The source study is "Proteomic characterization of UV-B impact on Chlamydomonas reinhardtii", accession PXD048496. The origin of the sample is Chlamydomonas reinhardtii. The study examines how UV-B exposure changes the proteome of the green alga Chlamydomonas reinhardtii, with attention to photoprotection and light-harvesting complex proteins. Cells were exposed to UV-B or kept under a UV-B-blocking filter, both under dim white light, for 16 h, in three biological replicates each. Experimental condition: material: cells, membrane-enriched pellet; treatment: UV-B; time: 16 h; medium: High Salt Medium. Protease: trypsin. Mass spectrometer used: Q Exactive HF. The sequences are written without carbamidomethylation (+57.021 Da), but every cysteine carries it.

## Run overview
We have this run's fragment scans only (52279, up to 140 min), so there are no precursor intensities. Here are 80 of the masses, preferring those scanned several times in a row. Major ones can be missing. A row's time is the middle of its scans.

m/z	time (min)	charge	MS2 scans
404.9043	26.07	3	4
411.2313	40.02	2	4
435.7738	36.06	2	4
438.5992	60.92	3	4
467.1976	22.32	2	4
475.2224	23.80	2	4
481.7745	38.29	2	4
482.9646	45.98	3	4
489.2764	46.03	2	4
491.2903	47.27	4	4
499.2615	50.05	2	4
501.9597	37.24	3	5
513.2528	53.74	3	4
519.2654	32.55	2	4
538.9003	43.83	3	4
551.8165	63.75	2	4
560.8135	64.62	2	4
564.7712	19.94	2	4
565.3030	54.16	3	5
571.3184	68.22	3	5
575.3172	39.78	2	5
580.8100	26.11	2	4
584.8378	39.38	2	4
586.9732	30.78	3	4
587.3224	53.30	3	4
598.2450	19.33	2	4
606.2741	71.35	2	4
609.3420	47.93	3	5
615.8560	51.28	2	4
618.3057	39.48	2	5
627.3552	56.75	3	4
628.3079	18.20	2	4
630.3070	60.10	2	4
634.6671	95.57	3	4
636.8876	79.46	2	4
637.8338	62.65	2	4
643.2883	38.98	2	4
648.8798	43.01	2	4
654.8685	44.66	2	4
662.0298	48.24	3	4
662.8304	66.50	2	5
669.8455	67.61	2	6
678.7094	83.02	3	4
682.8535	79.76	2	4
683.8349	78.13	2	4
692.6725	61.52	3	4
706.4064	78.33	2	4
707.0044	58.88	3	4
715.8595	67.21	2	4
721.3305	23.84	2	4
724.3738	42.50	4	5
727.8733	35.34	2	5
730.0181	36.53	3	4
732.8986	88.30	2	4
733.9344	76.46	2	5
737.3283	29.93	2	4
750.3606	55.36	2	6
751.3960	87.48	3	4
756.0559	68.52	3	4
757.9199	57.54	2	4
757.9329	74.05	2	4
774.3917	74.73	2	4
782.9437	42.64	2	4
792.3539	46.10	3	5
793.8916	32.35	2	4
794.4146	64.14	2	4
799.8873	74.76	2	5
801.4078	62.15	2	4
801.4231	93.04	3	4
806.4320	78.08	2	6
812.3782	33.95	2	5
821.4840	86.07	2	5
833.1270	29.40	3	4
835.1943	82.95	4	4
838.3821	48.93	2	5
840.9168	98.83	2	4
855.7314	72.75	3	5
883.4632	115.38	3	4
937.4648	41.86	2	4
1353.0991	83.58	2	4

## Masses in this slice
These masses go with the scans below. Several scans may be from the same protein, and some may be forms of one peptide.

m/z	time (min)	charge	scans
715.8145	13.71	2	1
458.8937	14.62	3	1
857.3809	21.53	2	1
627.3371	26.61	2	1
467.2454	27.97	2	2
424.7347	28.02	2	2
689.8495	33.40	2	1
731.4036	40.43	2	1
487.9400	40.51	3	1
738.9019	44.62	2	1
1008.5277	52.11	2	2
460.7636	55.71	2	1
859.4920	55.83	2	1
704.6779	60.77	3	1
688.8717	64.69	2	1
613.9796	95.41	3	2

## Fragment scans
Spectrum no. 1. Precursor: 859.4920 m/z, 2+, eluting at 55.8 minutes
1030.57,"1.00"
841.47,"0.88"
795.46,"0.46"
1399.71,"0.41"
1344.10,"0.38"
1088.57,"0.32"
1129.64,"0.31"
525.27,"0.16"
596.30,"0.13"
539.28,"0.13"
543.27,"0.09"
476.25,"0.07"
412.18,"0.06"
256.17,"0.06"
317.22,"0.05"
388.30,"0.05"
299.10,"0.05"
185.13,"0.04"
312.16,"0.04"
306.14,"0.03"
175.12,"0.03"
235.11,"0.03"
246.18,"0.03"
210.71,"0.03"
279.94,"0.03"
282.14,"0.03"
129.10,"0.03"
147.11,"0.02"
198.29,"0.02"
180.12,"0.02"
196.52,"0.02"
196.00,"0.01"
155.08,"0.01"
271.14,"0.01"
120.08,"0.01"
Top candidate: ALAYAVVPDTITDKLK [high, 90%]
From: Alanine--tRNA ligase (CHLRE_02g143200v5, A0A2K3E3Y9)
Fragment matches: {"y1": 147.11, "y3": 388.30, "y9": 1030.57, "y10": 1129.64, "b2": 185.13, "b3": 256.17, "y1-H2O": 129.10, "int. AYA": 306.14, "int. VPD": 312.16}

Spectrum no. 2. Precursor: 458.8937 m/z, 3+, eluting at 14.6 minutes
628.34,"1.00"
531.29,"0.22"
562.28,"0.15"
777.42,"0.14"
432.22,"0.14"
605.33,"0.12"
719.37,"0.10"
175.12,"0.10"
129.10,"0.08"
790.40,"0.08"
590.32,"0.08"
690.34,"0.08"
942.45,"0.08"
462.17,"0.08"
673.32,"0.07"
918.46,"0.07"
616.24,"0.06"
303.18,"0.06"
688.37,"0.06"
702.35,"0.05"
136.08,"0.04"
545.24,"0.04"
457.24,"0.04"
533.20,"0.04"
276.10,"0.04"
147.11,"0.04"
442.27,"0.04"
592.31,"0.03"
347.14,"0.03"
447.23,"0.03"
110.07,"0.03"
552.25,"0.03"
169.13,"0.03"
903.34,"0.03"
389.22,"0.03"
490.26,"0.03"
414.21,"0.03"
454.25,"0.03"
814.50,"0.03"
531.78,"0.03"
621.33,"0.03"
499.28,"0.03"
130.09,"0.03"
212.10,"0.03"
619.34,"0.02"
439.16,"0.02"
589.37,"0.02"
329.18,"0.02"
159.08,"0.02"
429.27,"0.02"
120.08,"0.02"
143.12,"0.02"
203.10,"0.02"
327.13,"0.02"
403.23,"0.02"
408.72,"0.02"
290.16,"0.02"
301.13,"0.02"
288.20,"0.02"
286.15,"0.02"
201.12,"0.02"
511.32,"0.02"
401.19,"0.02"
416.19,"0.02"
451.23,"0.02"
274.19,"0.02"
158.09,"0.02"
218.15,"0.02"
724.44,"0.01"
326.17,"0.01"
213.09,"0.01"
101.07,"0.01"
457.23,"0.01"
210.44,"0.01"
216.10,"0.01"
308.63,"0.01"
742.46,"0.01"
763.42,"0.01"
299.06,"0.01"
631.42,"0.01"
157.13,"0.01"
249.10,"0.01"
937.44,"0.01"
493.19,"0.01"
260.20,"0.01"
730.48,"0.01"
Top candidate: M[Oxidation]QADATLPVEQR [very high, 99%]
From: Mitochondrial substrate carrier protein (CHLRE_16g672650v5, A0A2K3CVN0)
Fragment matches: {"y1": 175.12, "y2": 303.18, "y3": 432.22, "y4": 531.29, "y5": 628.34, "b2": 276.10, "b3": 347.14, "b4": 462.17, "b5": 533.20, "y1-NH3": 158.09, "y2-NH3": 286.15, "y3-H2O": 414.21, "b2-CH4SO": 212.10, "b6-H2O": 616.24, "int. PVE": 326.17, "imm Q": 101.07}

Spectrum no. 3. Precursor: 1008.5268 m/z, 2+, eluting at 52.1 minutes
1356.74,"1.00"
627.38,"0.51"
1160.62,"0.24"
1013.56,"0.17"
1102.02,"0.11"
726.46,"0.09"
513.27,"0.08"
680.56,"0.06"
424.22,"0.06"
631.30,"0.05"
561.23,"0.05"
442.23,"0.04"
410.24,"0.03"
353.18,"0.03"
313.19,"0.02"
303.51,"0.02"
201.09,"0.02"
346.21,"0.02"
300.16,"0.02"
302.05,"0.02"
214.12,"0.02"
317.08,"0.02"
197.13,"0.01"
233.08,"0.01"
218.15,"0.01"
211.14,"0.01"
Top candidate: EAVAAAM[Oxidation]PVFGTEVPLAQAK [very high, 99%]
From: Alanine--tRNA ligase (CHLRE_02g143200v5, A0A2K3E3Y9)
Fragment matches: {"y2": 218.15, "y3": 346.21, "y6": 627.38, "y7": 726.46, "y10": 1013.56, "y11": 1160.62, "y13": 1356.74, "b2": 201.09, "b3": 300.16, "b5": 442.23, "b6": 513.27, "b4-H2O": 353.18, "b5-H2O": 424.22, "int. PV": 197.13, "int. PL": 211.14, "int. AAA": 214.12, "int. LAQ": 313.19, "int. PLAQ": 410.24}

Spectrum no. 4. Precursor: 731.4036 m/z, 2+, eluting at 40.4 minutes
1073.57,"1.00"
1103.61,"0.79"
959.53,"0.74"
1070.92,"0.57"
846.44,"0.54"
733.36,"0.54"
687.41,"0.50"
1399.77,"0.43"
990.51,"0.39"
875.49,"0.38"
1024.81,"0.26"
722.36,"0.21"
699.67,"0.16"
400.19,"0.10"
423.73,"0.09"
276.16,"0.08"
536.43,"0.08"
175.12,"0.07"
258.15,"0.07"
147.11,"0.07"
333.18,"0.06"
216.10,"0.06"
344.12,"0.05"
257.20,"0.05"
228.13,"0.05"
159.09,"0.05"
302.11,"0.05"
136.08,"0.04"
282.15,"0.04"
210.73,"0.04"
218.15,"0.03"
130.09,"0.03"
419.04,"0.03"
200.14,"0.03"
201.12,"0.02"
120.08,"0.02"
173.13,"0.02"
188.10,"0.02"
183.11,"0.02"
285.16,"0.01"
Top candidate: RQDGIYIINLEK [very high, 98%]
From: Small ribosomal subunit protein uS2 (CHLREDRAFT_126059, A8IB25)
Fragment matches: {"y1": 147.11, "y2": 276.16, "b3": 400.19, "b6": 733.36, "b7": 846.44, "b7 2+": 423.73, "b8": 959.53, "b9": 1073.57, "y1-NH3": 130.09, "y2-H2O": 258.15, "y7-NH3": 875.49, "int. IN-CO": 200.14, "int. IN": 228.13, "imm Y": 136.08}

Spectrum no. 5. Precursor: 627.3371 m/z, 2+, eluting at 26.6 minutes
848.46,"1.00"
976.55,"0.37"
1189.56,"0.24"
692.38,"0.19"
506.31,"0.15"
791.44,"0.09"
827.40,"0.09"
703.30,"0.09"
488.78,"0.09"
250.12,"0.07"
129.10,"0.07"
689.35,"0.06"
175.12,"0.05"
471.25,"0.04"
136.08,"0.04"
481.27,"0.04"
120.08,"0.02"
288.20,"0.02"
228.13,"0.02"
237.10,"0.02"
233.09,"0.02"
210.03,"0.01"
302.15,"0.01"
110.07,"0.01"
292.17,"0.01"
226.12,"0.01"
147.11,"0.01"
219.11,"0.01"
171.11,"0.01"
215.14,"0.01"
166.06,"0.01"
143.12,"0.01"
Top candidate: NYKGVADAFIR [very high, 99%]
From: Mitochondrial substrate carrier protein (CHLRE_16g672650v5, A0A2K3CVN0)
Fragment matches: {"y1": 175.12, "y2": 288.20, "y4": 506.31, "y6": 692.38, "y7": 791.44, "y8": 848.46, "y9": 976.55, "y9 2+": 488.78, "a2": 250.12, "int. VA-CO": 143.12, "int. VA": 171.11, "int. AF": 219.11, "int. GVA": 228.13, "int. YK": 292.17, "imm F": 120.08, "imm Y": 136.08}

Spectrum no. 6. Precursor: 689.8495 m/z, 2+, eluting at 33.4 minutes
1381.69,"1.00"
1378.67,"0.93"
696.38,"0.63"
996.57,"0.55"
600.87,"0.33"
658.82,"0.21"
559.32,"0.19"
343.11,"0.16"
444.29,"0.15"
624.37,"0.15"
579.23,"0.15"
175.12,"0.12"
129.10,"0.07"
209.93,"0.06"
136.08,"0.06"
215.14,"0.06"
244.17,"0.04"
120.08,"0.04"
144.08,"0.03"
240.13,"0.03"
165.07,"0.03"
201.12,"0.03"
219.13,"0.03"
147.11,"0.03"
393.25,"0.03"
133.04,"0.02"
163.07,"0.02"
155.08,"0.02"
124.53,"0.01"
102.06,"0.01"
Top candidate: [Gln->pyro-Glu]-QACLQVHDVIGR [high, 90%]
From: Uncharacterized protein (CHLRE_16g651500v5, A8J9F7)
Fragment matches: {"y1": 175.12, "y4": 444.29, "y5": 559.32, "y6": 696.38, "b3": 343.11, "b2-H2O": 165.07, "a2": 155.08, "imm C(cam)": 133.04}

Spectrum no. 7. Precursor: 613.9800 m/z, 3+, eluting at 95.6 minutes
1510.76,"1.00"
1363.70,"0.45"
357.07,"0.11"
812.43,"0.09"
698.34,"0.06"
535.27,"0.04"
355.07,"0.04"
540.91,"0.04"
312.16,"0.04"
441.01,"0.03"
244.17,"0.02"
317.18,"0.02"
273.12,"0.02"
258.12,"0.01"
Top candidate: DTIFGVLREEEAAFSR [low, 60%]
From: Alanine--tRNA ligase (CHLRE_02g143200v5, A0A2K3E3Y9), if the peptide is right
Fragment matches: {"y12": 1363.70, "y13": 1510.76, "y14 2+": 812.43, "b3-H2O": 312.16}

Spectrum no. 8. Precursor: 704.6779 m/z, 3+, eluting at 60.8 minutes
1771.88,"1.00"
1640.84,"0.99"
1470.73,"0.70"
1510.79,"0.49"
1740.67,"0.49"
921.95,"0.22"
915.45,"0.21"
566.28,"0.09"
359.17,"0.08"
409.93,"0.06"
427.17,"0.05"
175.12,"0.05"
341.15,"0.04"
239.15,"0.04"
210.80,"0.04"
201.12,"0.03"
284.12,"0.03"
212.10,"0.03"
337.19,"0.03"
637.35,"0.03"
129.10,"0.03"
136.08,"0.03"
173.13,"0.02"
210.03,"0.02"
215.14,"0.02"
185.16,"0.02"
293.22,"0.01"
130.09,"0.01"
Top candidate: GDPAMGLPADDEAREIWLR [high, 90%]
From: Alanine--tRNA ligase (CHLRE_02g143200v5, A0A2K3E3Y9)
Fragment matches: {"y1": 175.12, "y12": 1470.73, "y14": 1640.84, "y15": 1771.88, "y16 2+": 921.95, "b4": 341.15, "int. DPA": 284.12}

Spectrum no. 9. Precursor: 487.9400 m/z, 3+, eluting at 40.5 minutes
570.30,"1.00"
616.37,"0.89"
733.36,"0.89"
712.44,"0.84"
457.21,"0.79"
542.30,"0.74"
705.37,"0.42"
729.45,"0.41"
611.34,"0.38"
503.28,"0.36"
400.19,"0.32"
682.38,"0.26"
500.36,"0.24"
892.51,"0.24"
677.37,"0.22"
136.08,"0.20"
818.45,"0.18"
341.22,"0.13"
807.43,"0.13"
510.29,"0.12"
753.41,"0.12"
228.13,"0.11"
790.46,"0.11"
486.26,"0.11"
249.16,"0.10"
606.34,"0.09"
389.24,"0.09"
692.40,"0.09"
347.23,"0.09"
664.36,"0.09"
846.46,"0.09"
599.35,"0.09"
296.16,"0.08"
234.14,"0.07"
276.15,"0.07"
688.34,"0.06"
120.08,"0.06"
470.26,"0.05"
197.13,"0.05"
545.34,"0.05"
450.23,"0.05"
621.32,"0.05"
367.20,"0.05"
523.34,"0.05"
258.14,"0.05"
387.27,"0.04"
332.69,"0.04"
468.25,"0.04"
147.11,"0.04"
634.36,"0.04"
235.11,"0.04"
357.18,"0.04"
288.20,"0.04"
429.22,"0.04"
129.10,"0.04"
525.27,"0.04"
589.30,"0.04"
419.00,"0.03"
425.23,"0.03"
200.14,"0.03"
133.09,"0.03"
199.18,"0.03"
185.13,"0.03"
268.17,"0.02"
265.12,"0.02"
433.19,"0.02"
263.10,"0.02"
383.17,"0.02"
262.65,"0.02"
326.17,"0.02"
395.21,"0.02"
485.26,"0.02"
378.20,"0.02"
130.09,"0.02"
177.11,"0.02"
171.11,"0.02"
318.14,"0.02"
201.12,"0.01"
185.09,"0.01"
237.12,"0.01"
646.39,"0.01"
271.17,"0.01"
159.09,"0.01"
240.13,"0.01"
Same neutral mass as scan 4, at another charge and at about the same time. Recurring here: scan 4's b3, b6 and y1.
Top candidate: RQDGIYIINLEK [very high, 99%]
From: Small ribosomal subunit protein uS2 (CHLREDRAFT_126059, A8IB25)
Fragment matches: {"y1": 147.11, "y3": 389.24, "y4": 503.28, "y5": 616.37, "y6": 729.45, "y7": 892.51, "b3": 400.19, "b4": 457.21, "b5": 570.30, "b6": 733.36, "y1-H2O": 129.10, "y1-NH3": 130.09, "y2-H2O": 258.14, "y4-NH3": 486.26, "b3-NH3": 383.17, "a4": 429.22, "a5": 542.30, "a6": 705.37, "int. GI": 171.11, "int. IN-CO": 200.14, "int. IN": 228.13, "int. IIN": 341.22, "int. NLE": 357.18, "imm Y": 136.08}

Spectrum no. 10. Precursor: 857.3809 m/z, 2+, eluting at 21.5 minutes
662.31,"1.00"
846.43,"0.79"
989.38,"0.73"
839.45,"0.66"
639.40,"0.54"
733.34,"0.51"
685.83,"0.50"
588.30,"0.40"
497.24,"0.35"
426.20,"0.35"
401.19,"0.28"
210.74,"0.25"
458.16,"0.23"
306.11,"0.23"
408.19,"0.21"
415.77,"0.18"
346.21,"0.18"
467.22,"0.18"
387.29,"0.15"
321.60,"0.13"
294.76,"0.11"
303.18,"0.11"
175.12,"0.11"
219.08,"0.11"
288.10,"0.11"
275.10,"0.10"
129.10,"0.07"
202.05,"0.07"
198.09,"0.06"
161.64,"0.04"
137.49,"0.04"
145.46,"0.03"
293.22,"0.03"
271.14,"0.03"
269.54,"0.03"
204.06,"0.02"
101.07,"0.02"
Top candidate: AM[Oxidation]SLNM[Oxidation]GMLASNDQAK [high, 85%]; else AM[Oxidation]SLNMGM[Oxidation]LASNDQAK [very low, 5%]
From: Mitochondrial substrate carrier protein (CHLRE_16g672650v5, A0A2K3CVN0)
Fragment matches under the best match: {"y3": 346.21, "y6": 662.31, "y7": 733.34, "y8": 846.43, "b2": 219.08, "b3": 306.11, "y1-H2O": 129.10, "b3-H2O": 288.10, "b4-H2O": 401.19, "imm Q": 101.07}

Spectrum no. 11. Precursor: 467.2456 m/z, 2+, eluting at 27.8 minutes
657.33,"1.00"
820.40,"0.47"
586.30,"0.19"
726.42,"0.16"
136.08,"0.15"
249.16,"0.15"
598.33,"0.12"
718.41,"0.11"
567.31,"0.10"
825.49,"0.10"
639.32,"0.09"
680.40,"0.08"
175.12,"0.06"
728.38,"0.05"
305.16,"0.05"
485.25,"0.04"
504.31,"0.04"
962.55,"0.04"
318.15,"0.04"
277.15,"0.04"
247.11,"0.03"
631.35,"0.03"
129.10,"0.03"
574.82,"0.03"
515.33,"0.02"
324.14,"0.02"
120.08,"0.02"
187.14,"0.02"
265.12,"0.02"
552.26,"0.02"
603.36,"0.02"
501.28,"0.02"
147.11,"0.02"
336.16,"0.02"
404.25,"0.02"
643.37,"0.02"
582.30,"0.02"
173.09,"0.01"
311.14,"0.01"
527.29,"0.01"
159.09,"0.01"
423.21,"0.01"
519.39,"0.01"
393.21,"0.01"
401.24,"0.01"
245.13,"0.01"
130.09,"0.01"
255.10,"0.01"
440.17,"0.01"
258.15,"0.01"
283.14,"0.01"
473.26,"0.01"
Top candidate: LYATYFR [very high, 99%]
From: Alanine--tRNA ligase (CHLRE_02g143200v5, A0A2K3E3Y9)
Fragment matches: {"y1": 175.12, "y3": 485.25, "y4": 586.30, "y5": 657.33, "y6": 820.40, "b2": 277.15, "y2-NH3": 305.16, "y5-H2O": 639.32, "a2": 249.16, "int. AT": 173.09, "int. TY-H2O": 247.11, "int. TY": 265.12, "int. YF-CO": 283.14, "int. YF": 311.14, "int. YAT-H2O": 318.15, "int. YAT": 336.16, "imm F": 120.08, "imm Y": 136.08}

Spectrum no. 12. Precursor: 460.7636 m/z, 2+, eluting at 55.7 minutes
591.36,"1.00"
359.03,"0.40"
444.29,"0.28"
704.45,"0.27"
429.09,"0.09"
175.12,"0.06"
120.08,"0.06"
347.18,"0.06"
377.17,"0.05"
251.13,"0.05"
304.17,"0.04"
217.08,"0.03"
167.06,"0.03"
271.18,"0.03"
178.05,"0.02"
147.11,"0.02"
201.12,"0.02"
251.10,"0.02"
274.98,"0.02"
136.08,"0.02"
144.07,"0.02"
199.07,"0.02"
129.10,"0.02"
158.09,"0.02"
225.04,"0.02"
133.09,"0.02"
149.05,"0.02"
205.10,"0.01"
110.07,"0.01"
Top candidate: DTIFGVLR [very high, 99%]
From: Alanine--tRNA ligase (CHLRE_02g143200v5, A0A2K3E3Y9)
Fragment matches: {"y1": 175.12, "y4": 444.29, "y5": 591.36, "y6": 704.45, "b2": 217.08, "y1-NH3": 158.09, "y2-NH3": 271.18, "b2-H2O": 199.07, "int. FG": 205.10, "int. FGV": 304.17, "imm F": 120.08}

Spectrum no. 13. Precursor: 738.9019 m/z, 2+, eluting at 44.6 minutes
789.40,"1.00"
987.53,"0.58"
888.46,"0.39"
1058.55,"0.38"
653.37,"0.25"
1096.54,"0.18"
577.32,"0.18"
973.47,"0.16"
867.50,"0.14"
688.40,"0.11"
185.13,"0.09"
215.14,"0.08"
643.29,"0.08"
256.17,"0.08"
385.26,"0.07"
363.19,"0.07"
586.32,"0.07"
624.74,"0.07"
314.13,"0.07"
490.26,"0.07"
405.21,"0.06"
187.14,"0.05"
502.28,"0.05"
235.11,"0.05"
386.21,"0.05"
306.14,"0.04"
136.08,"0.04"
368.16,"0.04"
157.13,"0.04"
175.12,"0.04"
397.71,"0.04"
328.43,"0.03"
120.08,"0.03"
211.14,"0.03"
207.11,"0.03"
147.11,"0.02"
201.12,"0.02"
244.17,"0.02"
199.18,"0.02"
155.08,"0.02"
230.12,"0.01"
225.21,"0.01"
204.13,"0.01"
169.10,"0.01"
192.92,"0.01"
Relative to scan 1, this peptide measures about 241.18 Da lighter. Recurring here: scan 1's b2, b3 and y1. Shifted by that mass: scan 1's y9 to 789.40 (y7 here), y10 to 888.46 (y8 here).
Top candidate: ALAYAVVPDTITDK [very high, 99%]
From: Alanine--tRNA ligase (CHLRE_02g143200v5, A0A2K3E3Y9)
Fragment matches: {"y1": 147.11, "y3": 363.19, "y5": 577.32, "y7": 789.40, "y8": 888.46, "y9": 987.53, "b2": 185.13, "b3": 256.17, "b5": 490.26, "b7": 688.40, "a2": 157.13, "int. TI-CO": 187.14, "int. AY-CO": 207.11, "int. TI": 215.14, "int. AY": 235.11, "int. AYA": 306.14, "int. PDT": 314.13, "int. AYAV": 405.21, "int. PDTITD": 643.29, "imm Y": 136.08}

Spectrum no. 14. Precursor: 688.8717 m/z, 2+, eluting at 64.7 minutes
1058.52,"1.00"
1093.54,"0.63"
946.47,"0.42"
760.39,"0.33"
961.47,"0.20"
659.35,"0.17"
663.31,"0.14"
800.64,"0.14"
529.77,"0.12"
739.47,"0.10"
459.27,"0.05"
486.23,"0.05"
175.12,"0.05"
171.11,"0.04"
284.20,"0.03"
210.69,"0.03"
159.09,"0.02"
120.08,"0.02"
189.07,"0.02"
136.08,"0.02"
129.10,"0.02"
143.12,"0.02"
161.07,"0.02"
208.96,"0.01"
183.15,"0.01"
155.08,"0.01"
Top candidate: VALFWTAEGINR [very high, 99%]
From: Uncharacterized protein (CHLRE_02g086600v5, A8I8N5)
Fragment matches: {"y1": 175.12, "y4": 459.27, "y6": 659.35, "y7": 760.39, "y8": 946.47, "y9": 1093.54, "b2": 171.11, "b3": 284.20, "a2": 143.12, "imm F": 120.08, "imm W": 159.09}

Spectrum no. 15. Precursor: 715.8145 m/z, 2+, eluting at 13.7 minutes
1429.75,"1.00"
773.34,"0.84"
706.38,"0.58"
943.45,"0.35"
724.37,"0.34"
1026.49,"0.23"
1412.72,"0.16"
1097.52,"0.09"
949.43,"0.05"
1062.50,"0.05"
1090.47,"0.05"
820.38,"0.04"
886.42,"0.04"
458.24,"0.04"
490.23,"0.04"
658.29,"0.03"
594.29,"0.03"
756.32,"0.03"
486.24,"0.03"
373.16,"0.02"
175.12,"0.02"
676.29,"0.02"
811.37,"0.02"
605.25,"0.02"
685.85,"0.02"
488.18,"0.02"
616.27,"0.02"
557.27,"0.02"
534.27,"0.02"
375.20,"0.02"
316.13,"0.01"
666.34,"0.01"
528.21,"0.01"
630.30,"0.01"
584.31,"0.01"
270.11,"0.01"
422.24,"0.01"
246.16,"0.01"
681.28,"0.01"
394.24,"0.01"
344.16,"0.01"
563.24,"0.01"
Top candidate: GDPAM[Oxidation]GLPADDEAR [very high, 99%]
From: Alanine--tRNA ligase (CHLRE_02g143200v5, A0A2K3E3Y9)
Fragment matches: {"y1": 175.12, "y2": 246.16, "y3": 375.20, "y4": 490.23, "y5": 605.25, "y6": 676.29, "y7": 773.34, "y8": 886.42, "y9": 943.45, "y10": 1090.47, "b3": 270.11, "b5": 488.18, "b7": 658.29, "y7-NH3": 756.32, "y11-CH4SO": 1097.52, "b7-CH4SO": 594.29, "int. PAM[Oxidation]": 316.13, "int. PAM[Oxidation]G": 373.16, "int. PAM[Oxidation]GL": 486.24}

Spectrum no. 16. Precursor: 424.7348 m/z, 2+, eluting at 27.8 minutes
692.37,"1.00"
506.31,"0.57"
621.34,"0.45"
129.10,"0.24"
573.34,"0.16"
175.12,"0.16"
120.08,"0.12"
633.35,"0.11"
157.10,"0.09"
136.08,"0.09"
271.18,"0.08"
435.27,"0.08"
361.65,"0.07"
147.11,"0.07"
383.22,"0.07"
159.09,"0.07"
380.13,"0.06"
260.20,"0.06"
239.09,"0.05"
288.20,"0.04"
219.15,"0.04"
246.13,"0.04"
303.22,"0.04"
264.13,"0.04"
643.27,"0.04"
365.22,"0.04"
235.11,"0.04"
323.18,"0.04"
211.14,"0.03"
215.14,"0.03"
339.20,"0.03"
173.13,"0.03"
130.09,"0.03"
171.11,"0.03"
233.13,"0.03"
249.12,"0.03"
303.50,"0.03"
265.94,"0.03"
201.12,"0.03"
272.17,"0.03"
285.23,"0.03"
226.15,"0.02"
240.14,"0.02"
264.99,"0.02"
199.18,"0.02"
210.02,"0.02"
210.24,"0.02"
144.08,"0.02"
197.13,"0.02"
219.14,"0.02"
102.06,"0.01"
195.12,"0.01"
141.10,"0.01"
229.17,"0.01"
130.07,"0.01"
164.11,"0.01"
Compared with scan 5, this peptide measures about 405.20 Da lighter. The peaks in common include scan 5's y1, y2, y4 and y6.
Top candidate: GVADAFIR [very high, 99%]
From: Mitochondrial substrate carrier protein (CHLRE_16g672650v5, A0A2K3CVN0)
Fragment matches: {"y1": 175.12, "y2": 288.20, "y3": 435.27, "y4": 506.31, "y5": 621.34, "y6": 692.37, "b2": 157.10, "y2-NH3": 271.18, "a2": 129.10, "int. VA": 171.11, "imm F": 120.08}

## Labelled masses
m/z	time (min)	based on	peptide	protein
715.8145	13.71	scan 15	GDPAM[Oxidation]GLPADDEAR	Alanine--tRNA ligase (A0A2K3E3Y9)
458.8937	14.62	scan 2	M[Oxidation]QADATLPVEQR	Mitochondrial substrate carrier protein (A0A2K3CVN0)
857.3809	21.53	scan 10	AM[Oxidation]SLNM[Oxidation]GMLASNDQAK (site uncertain)	Mitochondrial substrate carrier protein (A0A2K3CVN0)
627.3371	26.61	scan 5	NYKGVADAFIR	Mitochondrial substrate carrier protein (A0A2K3CVN0)
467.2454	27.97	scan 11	LYATYFR	Alanine--tRNA ligase (A0A2K3E3Y9)
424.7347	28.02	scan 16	GVADAFIR	Mitochondrial substrate carrier protein (A0A2K3CVN0)
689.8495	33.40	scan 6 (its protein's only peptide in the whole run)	[Gln->pyro-Glu]-QACLQVHDVIGR	Uncharacterized protein (A8J9F7) (rests on one peptide)
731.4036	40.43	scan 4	RQDGIYIINLEK	CHLREDRAFT_126059
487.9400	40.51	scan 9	RQDGIYIINLEK	CHLREDRAFT_126059
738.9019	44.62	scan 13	ALAYAVVPDTITDK	Alanine--tRNA ligase (A0A2K3E3Y9)
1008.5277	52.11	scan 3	EAVAAAM[Oxidation]PVFGTEVPLAQAK	Alanine--tRNA ligase (A0A2K3E3Y9)
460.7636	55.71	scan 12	DTIFGVLR	Alanine--tRNA ligase (A0A2K3E3Y9)
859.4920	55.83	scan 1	ALAYAVVPDTITDKLK	Alanine--tRNA ligase (A0A2K3E3Y9)
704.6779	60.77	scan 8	GDPAMGLPADDEAREIWLR	Alanine--tRNA ligase (A0A2K3E3Y9)
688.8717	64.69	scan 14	VALFWTAEGINR	Uncharacterized protein (A8I8N5)
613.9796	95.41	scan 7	DTIFGVLREEEAAFSR (uncertain)	Alanine--tRNA ligase (A0A2K3E3Y9), if the peptide is right

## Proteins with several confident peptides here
- Scans 1, 3, 8, 11, 12, 13 and 15: 7 peptides of Alanine--tRNA ligase (CHLRE_02g143200v5, A0A2K3E3Y9). These scans cover residues 350-375, 585-592, 864-883 and 1101-1116 of its 1164 residues. Scan 7 may belong here too.
- Scans 2, 5, 10 and 16: 4 peptides of Mitochondrial substrate carrier protein (CHLRE_16g672650v5, A0A2K3CVN0). These scans cover residues 109-120, 122-132 and 153-168 of its 275 residues.